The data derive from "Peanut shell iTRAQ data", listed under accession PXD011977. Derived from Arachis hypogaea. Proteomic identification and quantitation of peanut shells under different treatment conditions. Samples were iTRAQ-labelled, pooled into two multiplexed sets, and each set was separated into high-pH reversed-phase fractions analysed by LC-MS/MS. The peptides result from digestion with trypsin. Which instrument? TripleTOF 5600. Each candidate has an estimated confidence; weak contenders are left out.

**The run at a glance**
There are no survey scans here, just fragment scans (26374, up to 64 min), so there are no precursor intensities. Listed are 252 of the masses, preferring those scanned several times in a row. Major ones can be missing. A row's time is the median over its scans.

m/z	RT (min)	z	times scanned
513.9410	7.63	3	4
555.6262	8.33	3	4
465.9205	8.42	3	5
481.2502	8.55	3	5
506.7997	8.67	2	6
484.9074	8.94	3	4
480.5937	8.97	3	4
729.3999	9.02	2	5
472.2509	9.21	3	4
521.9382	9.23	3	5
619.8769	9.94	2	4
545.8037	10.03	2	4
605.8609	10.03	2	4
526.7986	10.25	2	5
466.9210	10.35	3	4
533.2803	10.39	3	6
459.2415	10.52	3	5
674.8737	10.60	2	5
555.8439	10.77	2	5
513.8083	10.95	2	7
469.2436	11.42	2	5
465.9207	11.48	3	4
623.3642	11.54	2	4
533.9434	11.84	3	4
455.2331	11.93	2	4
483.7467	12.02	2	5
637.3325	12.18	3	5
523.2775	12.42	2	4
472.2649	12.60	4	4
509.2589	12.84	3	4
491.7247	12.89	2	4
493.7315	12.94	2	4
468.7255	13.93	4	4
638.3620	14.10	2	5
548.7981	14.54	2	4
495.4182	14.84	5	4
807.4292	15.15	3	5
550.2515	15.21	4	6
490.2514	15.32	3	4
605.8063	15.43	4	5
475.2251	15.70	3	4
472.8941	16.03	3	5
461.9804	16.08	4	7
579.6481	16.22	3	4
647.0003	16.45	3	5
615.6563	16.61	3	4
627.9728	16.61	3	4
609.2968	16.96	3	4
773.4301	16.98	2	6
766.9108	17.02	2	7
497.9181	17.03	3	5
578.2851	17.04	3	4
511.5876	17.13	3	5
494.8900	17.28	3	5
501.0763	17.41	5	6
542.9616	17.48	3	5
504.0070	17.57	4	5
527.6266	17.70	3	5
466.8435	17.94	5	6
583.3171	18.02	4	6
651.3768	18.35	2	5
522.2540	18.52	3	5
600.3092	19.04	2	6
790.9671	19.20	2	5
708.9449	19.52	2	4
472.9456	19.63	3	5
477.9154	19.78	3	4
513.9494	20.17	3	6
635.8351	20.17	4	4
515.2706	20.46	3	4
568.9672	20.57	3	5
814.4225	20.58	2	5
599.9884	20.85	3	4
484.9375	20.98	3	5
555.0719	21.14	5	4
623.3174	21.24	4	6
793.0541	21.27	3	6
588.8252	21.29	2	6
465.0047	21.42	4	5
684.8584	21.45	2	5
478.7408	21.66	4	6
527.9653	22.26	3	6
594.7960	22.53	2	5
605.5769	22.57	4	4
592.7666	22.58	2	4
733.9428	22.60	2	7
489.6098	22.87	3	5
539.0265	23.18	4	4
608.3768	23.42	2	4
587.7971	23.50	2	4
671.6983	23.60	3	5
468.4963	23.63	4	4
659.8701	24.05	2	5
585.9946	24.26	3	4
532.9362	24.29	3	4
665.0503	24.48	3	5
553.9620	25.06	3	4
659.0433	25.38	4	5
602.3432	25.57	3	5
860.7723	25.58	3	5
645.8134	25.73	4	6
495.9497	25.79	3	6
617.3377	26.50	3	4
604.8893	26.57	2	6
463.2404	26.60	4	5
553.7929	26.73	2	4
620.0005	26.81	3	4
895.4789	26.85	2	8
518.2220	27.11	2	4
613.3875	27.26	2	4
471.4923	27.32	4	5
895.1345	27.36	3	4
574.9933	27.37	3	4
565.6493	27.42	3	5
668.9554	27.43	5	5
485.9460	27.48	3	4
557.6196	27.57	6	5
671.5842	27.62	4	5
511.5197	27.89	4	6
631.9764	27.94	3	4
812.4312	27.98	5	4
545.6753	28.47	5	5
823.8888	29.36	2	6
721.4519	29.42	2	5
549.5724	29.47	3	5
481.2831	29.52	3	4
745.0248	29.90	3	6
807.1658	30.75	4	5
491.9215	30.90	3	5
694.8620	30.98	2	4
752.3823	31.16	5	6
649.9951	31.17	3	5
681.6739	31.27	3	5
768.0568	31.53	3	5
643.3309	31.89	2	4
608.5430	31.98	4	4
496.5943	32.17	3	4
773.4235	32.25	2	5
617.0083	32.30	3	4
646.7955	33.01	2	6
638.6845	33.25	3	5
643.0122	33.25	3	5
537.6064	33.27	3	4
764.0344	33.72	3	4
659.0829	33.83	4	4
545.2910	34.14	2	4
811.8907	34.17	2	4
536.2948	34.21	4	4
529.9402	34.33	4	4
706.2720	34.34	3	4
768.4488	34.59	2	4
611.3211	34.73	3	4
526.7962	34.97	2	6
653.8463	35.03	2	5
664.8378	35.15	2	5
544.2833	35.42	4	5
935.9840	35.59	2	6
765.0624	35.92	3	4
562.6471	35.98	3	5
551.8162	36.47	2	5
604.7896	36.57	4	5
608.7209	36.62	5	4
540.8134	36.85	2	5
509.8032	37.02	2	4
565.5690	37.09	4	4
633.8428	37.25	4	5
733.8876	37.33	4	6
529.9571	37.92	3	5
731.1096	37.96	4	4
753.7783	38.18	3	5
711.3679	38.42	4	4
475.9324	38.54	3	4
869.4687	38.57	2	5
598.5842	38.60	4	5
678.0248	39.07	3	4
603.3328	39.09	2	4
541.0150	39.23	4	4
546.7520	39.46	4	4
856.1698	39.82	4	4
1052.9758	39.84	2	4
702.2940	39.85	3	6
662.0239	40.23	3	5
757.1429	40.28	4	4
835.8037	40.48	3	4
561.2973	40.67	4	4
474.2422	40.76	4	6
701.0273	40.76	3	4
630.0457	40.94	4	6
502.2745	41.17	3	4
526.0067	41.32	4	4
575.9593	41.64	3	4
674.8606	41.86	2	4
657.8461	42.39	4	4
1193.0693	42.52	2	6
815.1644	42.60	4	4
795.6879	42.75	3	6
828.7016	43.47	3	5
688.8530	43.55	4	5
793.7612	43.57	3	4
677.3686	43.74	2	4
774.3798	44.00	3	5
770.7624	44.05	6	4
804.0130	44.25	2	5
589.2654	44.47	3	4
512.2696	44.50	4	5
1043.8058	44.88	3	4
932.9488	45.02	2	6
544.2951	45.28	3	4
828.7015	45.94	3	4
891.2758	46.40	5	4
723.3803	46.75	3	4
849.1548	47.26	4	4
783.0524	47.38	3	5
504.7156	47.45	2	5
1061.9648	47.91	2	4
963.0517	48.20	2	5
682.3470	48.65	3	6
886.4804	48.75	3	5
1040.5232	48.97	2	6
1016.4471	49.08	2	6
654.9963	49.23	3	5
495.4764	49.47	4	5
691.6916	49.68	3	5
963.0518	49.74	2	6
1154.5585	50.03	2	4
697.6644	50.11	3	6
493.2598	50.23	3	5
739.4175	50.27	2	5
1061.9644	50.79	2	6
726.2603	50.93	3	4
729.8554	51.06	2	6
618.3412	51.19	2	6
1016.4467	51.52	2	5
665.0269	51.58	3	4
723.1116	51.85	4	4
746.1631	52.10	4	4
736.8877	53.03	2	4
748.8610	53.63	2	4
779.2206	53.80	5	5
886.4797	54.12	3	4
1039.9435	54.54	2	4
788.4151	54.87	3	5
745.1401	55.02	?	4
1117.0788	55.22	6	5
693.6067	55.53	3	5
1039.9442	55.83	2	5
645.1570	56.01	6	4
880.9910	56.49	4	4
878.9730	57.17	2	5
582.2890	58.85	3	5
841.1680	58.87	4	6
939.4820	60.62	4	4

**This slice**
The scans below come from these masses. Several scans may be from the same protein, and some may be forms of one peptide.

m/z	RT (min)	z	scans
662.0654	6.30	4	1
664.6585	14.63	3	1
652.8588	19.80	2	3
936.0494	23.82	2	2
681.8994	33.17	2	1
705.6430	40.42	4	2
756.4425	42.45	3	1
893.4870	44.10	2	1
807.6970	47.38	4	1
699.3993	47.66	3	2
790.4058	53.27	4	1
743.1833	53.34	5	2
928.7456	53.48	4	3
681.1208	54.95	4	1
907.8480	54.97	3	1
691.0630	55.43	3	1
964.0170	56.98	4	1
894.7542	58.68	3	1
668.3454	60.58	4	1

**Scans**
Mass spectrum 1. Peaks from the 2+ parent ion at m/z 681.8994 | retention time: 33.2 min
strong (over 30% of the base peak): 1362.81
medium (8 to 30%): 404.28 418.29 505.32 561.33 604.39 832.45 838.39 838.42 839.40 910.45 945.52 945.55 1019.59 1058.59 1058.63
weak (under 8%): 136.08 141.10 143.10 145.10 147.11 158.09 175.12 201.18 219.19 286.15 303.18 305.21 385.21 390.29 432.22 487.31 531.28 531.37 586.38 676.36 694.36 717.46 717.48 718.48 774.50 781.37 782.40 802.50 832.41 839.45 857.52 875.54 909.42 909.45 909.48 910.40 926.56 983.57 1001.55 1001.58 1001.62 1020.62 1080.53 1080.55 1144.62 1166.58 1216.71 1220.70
Peak labels:
y1-NH3	158.09
y1	175.12
tag ion	305.21
b1	418.29
b2	531.37
y5	561.33
y6	676.36
a5	774.50
b5	802.50
y8	832.45
y9	945.55
precursor	1362.81
Rank 1: (itraq8)-IIGVDLVSSR
Match confidence: 99%
From: Alcohol dehydrogenase 1 (Ahy_A07g033904, A0A445CAE3)

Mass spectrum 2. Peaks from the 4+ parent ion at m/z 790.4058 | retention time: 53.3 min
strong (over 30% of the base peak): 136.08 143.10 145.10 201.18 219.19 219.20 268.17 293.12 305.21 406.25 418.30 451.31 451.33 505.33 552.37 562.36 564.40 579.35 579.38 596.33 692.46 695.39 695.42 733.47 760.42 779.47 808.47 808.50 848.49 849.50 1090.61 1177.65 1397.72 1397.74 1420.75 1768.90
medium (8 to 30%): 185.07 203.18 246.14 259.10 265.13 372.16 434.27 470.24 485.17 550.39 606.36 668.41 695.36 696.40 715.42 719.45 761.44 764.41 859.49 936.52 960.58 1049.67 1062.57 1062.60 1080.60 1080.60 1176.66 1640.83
Peak labels:
imm. Y	136.08
y1	451.33
y2	552.37
b3	596.33
y3	715.42
b5	808.50
b8-H2O	1062.60
b8	1080.60
y9	1397.74
y12	1768.90
Rank 1: (itraq8)-SFGVIANSFYELEPVYADHYTK(itraq8)
Match confidence: 90%
From: Glycosyltransferase (Ahy_B02g057758, A0A445ACV5)

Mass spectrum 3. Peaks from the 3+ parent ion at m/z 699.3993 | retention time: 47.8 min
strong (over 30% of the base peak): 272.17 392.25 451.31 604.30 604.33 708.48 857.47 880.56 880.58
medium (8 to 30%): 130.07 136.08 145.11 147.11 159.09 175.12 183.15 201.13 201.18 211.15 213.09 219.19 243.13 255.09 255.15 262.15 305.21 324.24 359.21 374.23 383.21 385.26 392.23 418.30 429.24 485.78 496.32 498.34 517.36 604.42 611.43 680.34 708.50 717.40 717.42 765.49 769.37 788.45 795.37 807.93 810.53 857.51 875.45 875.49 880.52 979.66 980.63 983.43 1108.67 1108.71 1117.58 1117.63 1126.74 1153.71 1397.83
Peak labels:
y1	175.12
y2-NH3	255.15
y2	272.17
y3	385.26
b1	392.25
internal-SLEV	429.24
y4	498.34
b3	604.33
y5	611.43
y6	708.48
b4	717.42
b5	788.45
b6-H2O	857.47
b6	875.49
y8	880.56
y10	1108.67
b8	1117.58
Rank 1: (itraq8)-SPDIASLEVATPILIPR
Match confidence: 99%
From: FG-GAP repeat-containing protein (Ahy_B05g079284, A0A444Z9E2)

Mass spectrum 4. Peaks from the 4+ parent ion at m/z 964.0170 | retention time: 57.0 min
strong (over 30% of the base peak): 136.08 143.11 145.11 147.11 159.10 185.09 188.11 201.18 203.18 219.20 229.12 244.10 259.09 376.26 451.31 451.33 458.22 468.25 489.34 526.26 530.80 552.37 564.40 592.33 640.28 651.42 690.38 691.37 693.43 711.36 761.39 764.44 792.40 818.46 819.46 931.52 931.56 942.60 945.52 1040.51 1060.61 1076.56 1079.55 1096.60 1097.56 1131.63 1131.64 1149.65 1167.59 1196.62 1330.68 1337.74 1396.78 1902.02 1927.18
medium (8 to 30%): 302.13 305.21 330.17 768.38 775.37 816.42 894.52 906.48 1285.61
Peak labels:
imm. Y	136.08
b1	376.26
y1	451.31
b2	489.34
y10-NH3++	690.38
y3	693.43
b6	818.46
b7	931.56
b8	1060.61
b9	1131.63
Rank 1: (itraq8)-AISNAGLEASQIDYYEINEAFSVVSLANQK(itraq8)
Match confidence: 90%
From: Uncharacterized protein (Ahy_A01g000656, A0A445EKU2)

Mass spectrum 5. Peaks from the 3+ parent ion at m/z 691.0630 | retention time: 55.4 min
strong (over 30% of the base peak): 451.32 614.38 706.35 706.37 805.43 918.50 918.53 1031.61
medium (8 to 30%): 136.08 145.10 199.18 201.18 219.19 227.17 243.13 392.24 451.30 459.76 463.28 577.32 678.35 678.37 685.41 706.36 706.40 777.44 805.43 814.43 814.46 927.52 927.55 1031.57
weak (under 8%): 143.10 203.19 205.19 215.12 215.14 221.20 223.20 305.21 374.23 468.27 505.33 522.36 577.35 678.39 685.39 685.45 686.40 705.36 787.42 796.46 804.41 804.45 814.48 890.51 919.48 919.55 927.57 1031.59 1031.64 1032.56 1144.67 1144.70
Peak labels:
imm. Y	136.08
internal-LL-CO	199.18
internal-IE-CO	215.14
internal-LL	227.17
internal-IE	243.13
tag ion	305.21
b1	392.24
y1	451.32
b2	463.28
b3	577.32
y2	614.38
a4	678.37
y3	685.41
b4	706.37
a5	777.44
b5-H2O	787.42
y4-H2O	796.46
b5	805.43
y4	814.46
b6	918.53
y5	927.55
b7	1031.61
b8	1144.70
Rank 1: (itraq8)-SANEVLLIIEAYK(itraq8)
Match confidence: 99%
From: DUF3700 domain-containing protein (Ahy_A04g021262, A0A445DK59)

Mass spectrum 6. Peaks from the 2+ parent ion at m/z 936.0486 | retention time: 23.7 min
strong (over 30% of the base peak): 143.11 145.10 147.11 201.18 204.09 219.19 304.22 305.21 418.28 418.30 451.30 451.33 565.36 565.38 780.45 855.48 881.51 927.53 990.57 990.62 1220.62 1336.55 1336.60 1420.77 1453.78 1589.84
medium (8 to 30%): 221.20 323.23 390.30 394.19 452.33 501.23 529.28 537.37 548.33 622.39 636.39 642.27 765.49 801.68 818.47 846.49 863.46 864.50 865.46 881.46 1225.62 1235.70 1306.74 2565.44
Peak labels:
tag ion	305.21
a1	390.30
b1	418.30
a2	537.37
y2-NH3	548.33
b2	565.36
b3	622.39
y3	636.39
b5	780.45
b6	881.51
precursor-NH3++	927.53
y7	990.57
b10	1235.70
b11	1306.74
b12	1420.77
y12	1453.78
Rank 1: (itraq8)-IFGGTTPGTVANK(itraq8)
Match confidence: 99%
From: Ozone-responsive stress-related protein (Ahy_A06g026759, A0A445CLI3)

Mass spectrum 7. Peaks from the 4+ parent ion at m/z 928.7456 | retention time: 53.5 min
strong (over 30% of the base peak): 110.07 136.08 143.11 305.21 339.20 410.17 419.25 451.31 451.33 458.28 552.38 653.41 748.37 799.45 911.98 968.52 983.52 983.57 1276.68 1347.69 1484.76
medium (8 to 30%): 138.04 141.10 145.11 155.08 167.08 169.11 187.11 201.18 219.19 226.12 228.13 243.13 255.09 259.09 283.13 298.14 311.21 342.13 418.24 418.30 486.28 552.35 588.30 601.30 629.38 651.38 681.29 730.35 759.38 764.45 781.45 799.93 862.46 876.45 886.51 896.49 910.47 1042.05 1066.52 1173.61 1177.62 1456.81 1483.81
Peak labels:
imm. H	110.07
imm. Y	136.08
internal-PIQ	339.20
b1	419.25
y1	451.31
y2	552.35
b3	629.38
y3	653.41
y4-NH3	764.45
b11++	799.45
b13++	876.45
b5	886.51
y5	896.49
b14++	911.98
b15++	968.52
y6	983.52
b16++	1042.05
b7	1177.62
b8	1276.68
b9	1347.69
b10	1484.76
Rank 1: (itraq8)-NPIQEYQVAHIPGALFFDVDGISDQTTK(itraq8)
Match confidence: 99%
From: Sulfurtransferase (Ahy_B08g090687, A0A444Y0H7)

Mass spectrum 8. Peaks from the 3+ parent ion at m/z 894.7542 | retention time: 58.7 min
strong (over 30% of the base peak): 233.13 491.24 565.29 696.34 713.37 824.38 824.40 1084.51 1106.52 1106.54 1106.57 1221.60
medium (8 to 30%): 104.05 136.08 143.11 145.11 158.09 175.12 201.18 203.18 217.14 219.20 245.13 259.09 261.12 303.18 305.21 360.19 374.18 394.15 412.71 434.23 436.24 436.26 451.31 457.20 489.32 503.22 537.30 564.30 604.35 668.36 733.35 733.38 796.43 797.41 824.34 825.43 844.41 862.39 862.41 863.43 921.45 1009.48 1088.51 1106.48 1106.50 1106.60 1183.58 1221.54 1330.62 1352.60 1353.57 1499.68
Peak labels:
imm. M	104.05
y1-NH3	158.09
y1	175.12
internal-PY-CO	233.13
internal-PF	245.13
internal-PY	261.12
y3	303.18
tag ion	305.21
internal-PYV	360.19
b1	436.26
y5	491.24
a2	537.30
b2	565.29
b3	696.34
y7	733.35
b4	824.40
y8-H2O	844.41
y8	862.41
b5	921.45
y9	1009.48
b6	1084.51
y10-H2O	1088.51
y10	1106.52
b7	1183.58
y11	1221.54
b8	1330.62
y12	1352.60
y13	1499.68
Rank 1: (itraq8)-MEMQPYVFMDPFEELGMGAR
Match confidence: 99%
From: FG-GAP repeat-containing protein (Ahy_B05g079284, A0A444Z9E2)

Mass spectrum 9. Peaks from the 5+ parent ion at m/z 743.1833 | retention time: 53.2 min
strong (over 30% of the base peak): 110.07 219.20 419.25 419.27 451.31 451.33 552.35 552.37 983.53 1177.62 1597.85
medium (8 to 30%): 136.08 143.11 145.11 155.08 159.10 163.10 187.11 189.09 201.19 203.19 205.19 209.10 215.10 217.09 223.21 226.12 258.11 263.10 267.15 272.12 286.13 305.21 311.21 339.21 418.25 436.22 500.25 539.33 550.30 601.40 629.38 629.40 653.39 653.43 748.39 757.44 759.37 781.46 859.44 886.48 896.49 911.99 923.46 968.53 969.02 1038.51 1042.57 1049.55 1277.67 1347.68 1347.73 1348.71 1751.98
Same neutral mass as scan 7, at another charge and at about the same time. The peaks in common include scan 7's b1, b7, b14++, b15++, y3, y5 and y6.
Peak labels:
imm. H	110.07
imm. Y	136.08
internal-AH	209.10
internal-DV	215.10
internal-PGA	226.12
internal-FD	263.10
internal-VDG	272.12
tag ion	305.21
b1	419.25
y1	451.33
y2	552.37
a3	601.40
b3	629.40
y3	653.43
b4	757.44
internal-PIQEYQ	759.37
y4	781.46
b5	886.48
y5	896.49
b14++	911.99
b15++	968.53
y6	983.53
b6	1049.55
b7	1177.62
b9	1347.73
b11	1597.85
Rank 1: (itraq8)-NPIQEYQVAHIPGALFFDVDGISDQTTK(itraq8)
Match confidence: 99%
From: Sulfurtransferase (Ahy_B08g090687, A0A444Y0H7)

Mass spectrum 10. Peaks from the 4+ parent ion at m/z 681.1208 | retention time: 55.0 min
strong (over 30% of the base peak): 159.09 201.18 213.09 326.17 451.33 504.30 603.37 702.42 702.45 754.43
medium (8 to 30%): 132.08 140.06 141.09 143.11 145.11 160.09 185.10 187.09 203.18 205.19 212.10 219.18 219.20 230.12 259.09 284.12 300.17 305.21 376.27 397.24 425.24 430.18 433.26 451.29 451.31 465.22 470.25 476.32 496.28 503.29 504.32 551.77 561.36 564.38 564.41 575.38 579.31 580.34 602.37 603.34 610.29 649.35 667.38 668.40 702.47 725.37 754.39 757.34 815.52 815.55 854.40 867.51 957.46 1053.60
Peak labels:
imm. W	159.09
internal-LPD	326.17
b2	433.26
y1	451.31
a3	476.32
b3	504.30
a4	575.38
b4	603.37
b5	702.45
y4	754.43
b6	815.52
y5	867.51
y6	1053.60
Rank 1: (itraq8)-AGAVVLPDLVATQEWLSSEK(itraq8)
Match confidence: 90%
From: Haloacid dehalogenase-like hydrolase domain-containing protein 3 (Ahy_A04g020648, A0A445DI91)

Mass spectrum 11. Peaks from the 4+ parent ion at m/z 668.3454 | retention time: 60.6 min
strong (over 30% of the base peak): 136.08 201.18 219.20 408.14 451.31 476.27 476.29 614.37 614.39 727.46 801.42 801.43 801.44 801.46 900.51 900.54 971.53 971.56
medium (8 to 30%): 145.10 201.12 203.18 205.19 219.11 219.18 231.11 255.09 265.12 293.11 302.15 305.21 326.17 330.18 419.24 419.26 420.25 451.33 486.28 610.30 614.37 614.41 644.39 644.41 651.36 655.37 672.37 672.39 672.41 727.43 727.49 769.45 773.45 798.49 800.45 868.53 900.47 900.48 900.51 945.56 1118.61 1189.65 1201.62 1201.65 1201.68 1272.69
Peak labels:
imm. Y	136.08
internal-PVE	326.17
b1	419.26
y1	451.31
b2	476.29
y2	614.39
b4-NH3	655.37
b4	672.39
y3	727.46
b5	801.44
b6	900.51
y5	945.56
b7	971.56
b8	1118.61
y7	1189.65
b9-H2O	1201.65
Rank 1: (itraq8)-NGPVEVAFTVYEDFALYK(itraq8)
Match confidence: 99%
From: Peptidase C1A papain C-terminal domain-containing protein (Ahy_A06g027243, A0A445CN03)

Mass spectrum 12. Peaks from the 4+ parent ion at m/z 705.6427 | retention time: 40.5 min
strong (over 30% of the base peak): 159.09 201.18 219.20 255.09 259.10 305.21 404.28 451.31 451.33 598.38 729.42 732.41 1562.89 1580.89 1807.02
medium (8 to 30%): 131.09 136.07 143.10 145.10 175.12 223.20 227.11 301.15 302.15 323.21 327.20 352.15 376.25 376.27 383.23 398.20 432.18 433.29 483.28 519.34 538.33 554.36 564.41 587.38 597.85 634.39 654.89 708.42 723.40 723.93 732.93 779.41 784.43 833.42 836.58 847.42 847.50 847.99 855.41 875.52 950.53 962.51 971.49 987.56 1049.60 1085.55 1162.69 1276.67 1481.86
Peak labels:
tag ion	305.21
b1	404.28
y1	451.31
b5++	597.85
y2	598.38
y3	729.42
b8-H2O++	732.41
b2	836.58
b10++	847.50
b13-H2O++	987.56
b8	1481.86
b9-H2O	1562.89
b9	1580.89
Rank 1: (itraq8)-VK(itraq8)QDDISSVLNPSVMFK(itraq8)
Match confidence: 99%
From: Enhancer of mRNA-decapping protein 4 WD40 repeat region domain-containing protein (Ahy_B01g051986, A0A445ANH3)

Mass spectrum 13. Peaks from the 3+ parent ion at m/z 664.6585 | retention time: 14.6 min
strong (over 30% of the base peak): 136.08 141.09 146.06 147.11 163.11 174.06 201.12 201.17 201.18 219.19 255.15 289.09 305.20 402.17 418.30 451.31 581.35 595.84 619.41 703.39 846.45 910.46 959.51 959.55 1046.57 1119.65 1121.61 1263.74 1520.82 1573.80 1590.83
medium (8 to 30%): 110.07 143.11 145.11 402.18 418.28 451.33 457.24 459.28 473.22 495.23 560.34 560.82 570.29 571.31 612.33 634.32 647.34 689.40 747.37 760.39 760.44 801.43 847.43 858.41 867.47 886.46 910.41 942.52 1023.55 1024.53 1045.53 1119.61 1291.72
Peak labels:
a1	146.06
b1	174.06
b2	289.09
b3	402.17
y1	451.31
y9++	595.84
y3	619.41
y11++	703.39
y8	1119.65
y10	1291.72
y13-NH3	1573.80
y13	1590.83
Rank 1: (ac)-MDLANNTAGASERPAK(itraq8)
Match confidence: 99%
From: Choline kinase N-terminal domain-containing protein (Ahy_B10g106229, A0A444XA59)

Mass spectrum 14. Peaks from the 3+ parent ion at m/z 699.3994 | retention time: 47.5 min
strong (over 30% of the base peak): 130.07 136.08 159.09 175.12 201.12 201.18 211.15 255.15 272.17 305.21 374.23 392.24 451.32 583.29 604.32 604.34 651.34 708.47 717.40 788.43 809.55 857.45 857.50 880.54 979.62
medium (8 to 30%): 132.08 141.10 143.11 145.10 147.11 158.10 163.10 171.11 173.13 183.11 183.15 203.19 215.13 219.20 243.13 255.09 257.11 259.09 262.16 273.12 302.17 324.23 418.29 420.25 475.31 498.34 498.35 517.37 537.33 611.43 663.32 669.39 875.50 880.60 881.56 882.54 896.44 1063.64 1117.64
Same precursor as scan 3 and at about the same time. Recurring here: scan 3's b4, b5, y1, y2, y4, y5, y6 and y8.
Peak labels:
y1	175.12
y2-NH3	255.15
y2	272.17
tag ion	305.21
internal-PIL	324.23
b1	392.24
y4	498.34
b3	604.32
y5	611.43
y6	708.47
b4	717.40
b5	788.43
b6-H2O	857.45
y8	880.54
y9	979.62
Rank 1: (itraq8)-SPDIASLEVATPILIPR
Match confidence: 99%
From: FG-GAP repeat-containing protein (Ahy_B05g079284, A0A444Z9E2)

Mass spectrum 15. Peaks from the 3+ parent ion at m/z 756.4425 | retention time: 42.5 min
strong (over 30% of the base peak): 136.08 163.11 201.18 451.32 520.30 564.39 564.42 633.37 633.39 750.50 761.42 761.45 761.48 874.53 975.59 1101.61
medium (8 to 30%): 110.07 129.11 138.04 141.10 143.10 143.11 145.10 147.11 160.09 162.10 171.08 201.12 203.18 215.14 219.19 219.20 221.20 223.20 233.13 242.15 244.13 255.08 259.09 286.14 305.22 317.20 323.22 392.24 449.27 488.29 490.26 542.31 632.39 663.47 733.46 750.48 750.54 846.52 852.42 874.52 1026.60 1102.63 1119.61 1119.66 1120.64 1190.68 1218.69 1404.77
Peak labels:
internal-GVE	286.14
b1	392.24
b2	449.27
y1	451.32
b3	520.30
b4	633.39
y3	663.47
y4	750.50
b5	761.45
b6	874.53
b7	975.59
b9-H2O	1101.61
b9	1119.61
b10	1218.69
b12	1404.77
Rank 1: (itraq8)-SGALQLTSGVEGLSVLK(itraq8)
Match confidence: 99%
From: Uricase (Ahy_A02g006963, A0A445EB85)

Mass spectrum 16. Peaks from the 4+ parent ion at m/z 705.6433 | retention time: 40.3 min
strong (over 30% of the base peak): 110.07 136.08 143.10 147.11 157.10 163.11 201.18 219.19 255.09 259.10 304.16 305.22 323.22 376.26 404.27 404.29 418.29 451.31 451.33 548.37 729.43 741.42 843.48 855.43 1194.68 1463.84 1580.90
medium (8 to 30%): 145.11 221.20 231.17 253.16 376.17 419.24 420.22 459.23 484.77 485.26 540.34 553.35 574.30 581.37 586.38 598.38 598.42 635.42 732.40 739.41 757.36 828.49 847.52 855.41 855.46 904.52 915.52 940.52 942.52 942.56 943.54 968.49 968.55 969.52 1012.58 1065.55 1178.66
Same precursor as scan 12 and at about the same time. Shared peaks include scan 12's b9, y2 and y3.
Peak labels:
b4++	540.34
y2	598.38
y3	729.43
b8++	741.42
y4	828.49
b11++	904.52
y5	915.52
y6	1012.58
b5	1194.68
b8-H2O	1463.84
b9	1580.90
Rank 1: (itraq8)-VK(itraq8)QDDISSVLNPSVMFK(itraq8)
Match confidence: 99%
From: Enhancer of mRNA-decapping protein 4 WD40 repeat region domain-containing protein (Ahy_B01g051986, A0A445ANH3)

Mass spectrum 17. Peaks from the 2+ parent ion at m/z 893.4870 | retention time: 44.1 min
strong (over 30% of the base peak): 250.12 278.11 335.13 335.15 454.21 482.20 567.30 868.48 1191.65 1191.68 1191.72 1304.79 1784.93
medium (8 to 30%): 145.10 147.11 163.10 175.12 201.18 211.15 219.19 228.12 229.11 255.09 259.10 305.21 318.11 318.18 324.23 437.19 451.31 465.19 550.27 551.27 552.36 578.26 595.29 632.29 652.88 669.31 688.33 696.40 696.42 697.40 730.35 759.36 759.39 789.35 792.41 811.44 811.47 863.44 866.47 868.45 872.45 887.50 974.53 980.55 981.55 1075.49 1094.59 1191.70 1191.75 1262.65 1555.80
Peak labels:
a2	250.12
b2	278.11
tag ion	305.21
b3-NH3	318.11
internal-LPL	324.23
y1	451.31
a4	454.21
b4	482.20
y2	552.36
b5-NH3	578.26
b5	595.29
y10++	652.88
y4	696.42
y5	811.44
y6	868.48
y7	981.55
y9	1191.68
y10	1304.79
Rank 1: NYGFLPLIGDGSTK(itraq8)
Match confidence: 99%
From: NAD-dependent epimerase/dehydratase domain-containing protein (Ahy_B02g058827, A0A445AFH3)

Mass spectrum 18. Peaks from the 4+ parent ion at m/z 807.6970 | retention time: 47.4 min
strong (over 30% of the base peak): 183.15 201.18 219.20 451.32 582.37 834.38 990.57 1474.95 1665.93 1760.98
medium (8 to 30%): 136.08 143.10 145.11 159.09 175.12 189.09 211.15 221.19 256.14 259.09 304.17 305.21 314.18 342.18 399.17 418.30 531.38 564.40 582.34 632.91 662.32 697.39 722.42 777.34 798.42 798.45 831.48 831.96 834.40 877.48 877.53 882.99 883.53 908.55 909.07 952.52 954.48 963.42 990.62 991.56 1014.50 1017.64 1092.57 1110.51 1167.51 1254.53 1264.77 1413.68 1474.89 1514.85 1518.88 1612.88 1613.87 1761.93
Peak labels:
imm. W	159.09
tag ion	305.21
b1	418.30
y1	451.32
b2	531.38
y2	582.37
b6++	632.91
y3	697.39
y4	798.42
b11++	908.55
y6	1014.50
b8	1474.95
Rank 1: (itraq8)-ILEATK(itraq8)PIPPFPWDSETDMK(itraq8)
Match confidence: 99%
From: Beta-amylase (Ahy_B03g067031, A0A445A5U4)

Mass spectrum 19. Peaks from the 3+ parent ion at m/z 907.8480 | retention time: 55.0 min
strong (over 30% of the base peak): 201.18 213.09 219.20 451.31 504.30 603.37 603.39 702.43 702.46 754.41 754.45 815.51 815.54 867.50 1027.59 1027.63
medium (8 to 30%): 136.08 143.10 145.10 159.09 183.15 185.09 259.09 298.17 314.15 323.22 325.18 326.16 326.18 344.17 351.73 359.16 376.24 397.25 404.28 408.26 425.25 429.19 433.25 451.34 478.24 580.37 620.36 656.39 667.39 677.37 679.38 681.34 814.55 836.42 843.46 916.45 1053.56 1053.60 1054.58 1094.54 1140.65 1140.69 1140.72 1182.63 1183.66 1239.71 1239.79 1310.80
Same neutral mass as scan 10, in a different charge state and at about the same time. Recurring here: scan 10's b3, b4, b5, y5 and y6.
Peak labels:
imm. W	159.09
b1	376.24
y5-H2O++	425.25
b3	504.30
b4	603.39
y3	667.39
b5	702.46
b6	815.54
y5	867.50
b8	1027.59
y6	1053.60
b9	1140.69
y7	1182.63
b11	1310.80
Rank 1: (itraq8)-AGAVVLPDLVATQEWLSSEK(itraq8)
Match confidence: 99%
From: Haloacid dehalogenase-like hydrolase domain-containing protein 3 (Ahy_A04g020648, A0A445DI91)

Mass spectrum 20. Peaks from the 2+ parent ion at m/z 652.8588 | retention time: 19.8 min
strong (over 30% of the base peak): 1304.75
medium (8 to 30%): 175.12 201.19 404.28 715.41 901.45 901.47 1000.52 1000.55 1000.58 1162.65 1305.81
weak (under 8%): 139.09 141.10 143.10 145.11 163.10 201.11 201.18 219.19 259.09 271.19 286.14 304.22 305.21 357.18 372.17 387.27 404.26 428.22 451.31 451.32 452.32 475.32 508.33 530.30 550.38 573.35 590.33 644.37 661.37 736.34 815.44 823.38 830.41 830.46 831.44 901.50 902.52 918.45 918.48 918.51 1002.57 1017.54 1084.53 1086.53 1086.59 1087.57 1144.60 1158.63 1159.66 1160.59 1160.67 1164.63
Peak labels:
y1	175.12
internal-GEV	286.14
internal-AGEV	357.18
y3	387.27
b1	404.28
b2	475.32
y5	573.35
b3	590.33
y6	644.37
y7	715.41
y9	901.47
b7	918.48
b8	1017.54
Rank 1: (itraq8)-VADAAGEVIR
Match confidence: 99%
From: histidinol-phosphatase (Ahy_A07g037295, A0A445CIB5)

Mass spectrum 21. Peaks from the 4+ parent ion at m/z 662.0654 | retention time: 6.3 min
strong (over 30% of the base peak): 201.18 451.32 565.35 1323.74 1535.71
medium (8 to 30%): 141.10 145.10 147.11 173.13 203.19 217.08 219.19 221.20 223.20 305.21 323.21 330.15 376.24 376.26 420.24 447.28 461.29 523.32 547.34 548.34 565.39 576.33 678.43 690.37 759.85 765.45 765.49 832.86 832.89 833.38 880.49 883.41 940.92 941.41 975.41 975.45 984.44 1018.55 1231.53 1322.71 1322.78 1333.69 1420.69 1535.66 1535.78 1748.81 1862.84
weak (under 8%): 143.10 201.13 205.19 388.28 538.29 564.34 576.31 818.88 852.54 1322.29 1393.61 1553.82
Peak labels:
internal-ES	217.08
tag ion	305.21
b1	376.26
y1	451.32
b7++	538.29
a3	548.34
y2	565.35
b3	576.33
y3	678.43
b4	690.37
b11-NH3++	759.85
y4	765.49
b12++	832.89
y5	880.49
b13++	883.41
b14++	940.92
b15-H2O++	975.45
b15++	984.44
b9	1333.69
b10	1420.69
b11	1535.71
b13-NH3	1748.81
b14-H2O	1862.84
Rank 1: (itraq8)-AAENTQREESDETDSLNK(itraq8)
Match confidence: 99%
From: Molybdate transporter (Ahy_B09g094754, A0A444XCQ8)

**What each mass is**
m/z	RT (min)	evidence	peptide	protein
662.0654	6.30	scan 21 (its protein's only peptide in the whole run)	(itraq8)-AAENTQREESDETDSLNK(itraq8)	Molybdate transporter (A0A444XCQ8) (rests on one peptide)
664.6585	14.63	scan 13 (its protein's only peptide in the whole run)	(ac)-MDLANNTAGASERPAK(itraq8)	Choline kinase N-terminal domain-containing protein (A0A444XA59) (rests on one peptide)
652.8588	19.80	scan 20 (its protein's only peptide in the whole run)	(itraq8)-VADAAGEVIR	histidinol-phosphatase (A0A445CIB5) (rests on one peptide)
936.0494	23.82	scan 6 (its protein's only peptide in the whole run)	(itraq8)-IFGGTTPGTVANK(itraq8)	Ozone-responsive stress-related protein (A0A445CLI3) (rests on one peptide)
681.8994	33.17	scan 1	(itraq8)-IIGVDLVSSR	Alcohol dehydrogenase 1 (A0A445CAE3)
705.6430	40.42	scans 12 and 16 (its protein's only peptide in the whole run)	(itraq8)-VK(itraq8)QDDISSVLNPSVMFK(itraq8)	Enhancer of mRNA-decapping protein 4 WD40 repeat region domain-containing protein (A0A445ANH3) (rests on one peptide)
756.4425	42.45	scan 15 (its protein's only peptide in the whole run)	(itraq8)-SGALQLTSGVEGLSVLK(itraq8)	Uricase (A0A445EB85) (rests on one peptide)
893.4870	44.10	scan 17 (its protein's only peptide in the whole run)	NYGFLPLIGDGSTK(itraq8)	NAD-dependent epimerase/dehydratase domain-containing protein (A0A445AFH3) (rests on one peptide)
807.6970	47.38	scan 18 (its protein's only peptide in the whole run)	(itraq8)-ILEATK(itraq8)PIPPFPWDSETDMK(itraq8)	Beta-amylase (A0A445A5U4) (rests on one peptide)
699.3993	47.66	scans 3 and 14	(itraq8)-SPDIASLEVATPILIPR	FG-GAP repeat-containing protein (A0A444Z9E2)
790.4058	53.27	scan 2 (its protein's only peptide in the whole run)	(itraq8)-SFGVIANSFYELEPVYADHYTK(itraq8)	Glycosyltransferase (A0A445ACV5) (rests on one peptide)
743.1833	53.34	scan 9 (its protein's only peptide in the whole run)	(itraq8)-NPIQEYQVAHIPGALFFDVDGISDQTTK(itraq8)	Sulfurtransferase (A0A444Y0H7) (rests on one peptide)
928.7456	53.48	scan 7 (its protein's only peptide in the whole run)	(itraq8)-NPIQEYQVAHIPGALFFDVDGISDQTTK(itraq8)	Sulfurtransferase (A0A444Y0H7) (rests on one peptide)
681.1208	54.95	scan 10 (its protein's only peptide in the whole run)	(itraq8)-AGAVVLPDLVATQEWLSSEK(itraq8)	Haloacid dehalogenase-like hydrolase domain-containing protein 3 (A0A445DI91) (rests on one peptide)
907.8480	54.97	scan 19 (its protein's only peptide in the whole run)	(itraq8)-AGAVVLPDLVATQEWLSSEK(itraq8)	Haloacid dehalogenase-like hydrolase domain-containing protein 3 (A0A445DI91) (rests on one peptide)
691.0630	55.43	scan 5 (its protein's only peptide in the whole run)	(itraq8)-SANEVLLIIEAYK(itraq8)	DUF3700 domain-containing protein (A0A445DK59) (rests on one peptide)
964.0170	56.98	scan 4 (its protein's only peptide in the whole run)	(itraq8)-AISNAGLEASQIDYYEINEAFSVVSLANQK(itraq8)	Uncharacterized protein (A0A445EKU2) (rests on one peptide)
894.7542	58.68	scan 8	(itraq8)-MEMQPYVFMDPFEELGMGAR	FG-GAP repeat-containing protein (A0A444Z9E2)
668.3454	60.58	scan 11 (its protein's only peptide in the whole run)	(itraq8)-NGPVEVAFTVYEDFALYK(itraq8)	Peptidase C1A papain C-terminal domain-containing protein (A0A445CN03) (rests on one peptide)

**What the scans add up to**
- Scans 3, 8 and 14: 2 peptides of FG-GAP repeat-containing protein (Ahy_B05g079284, A0A444Z9E2). These scans cover residues 192-211 and 500-516 of its 696 residues.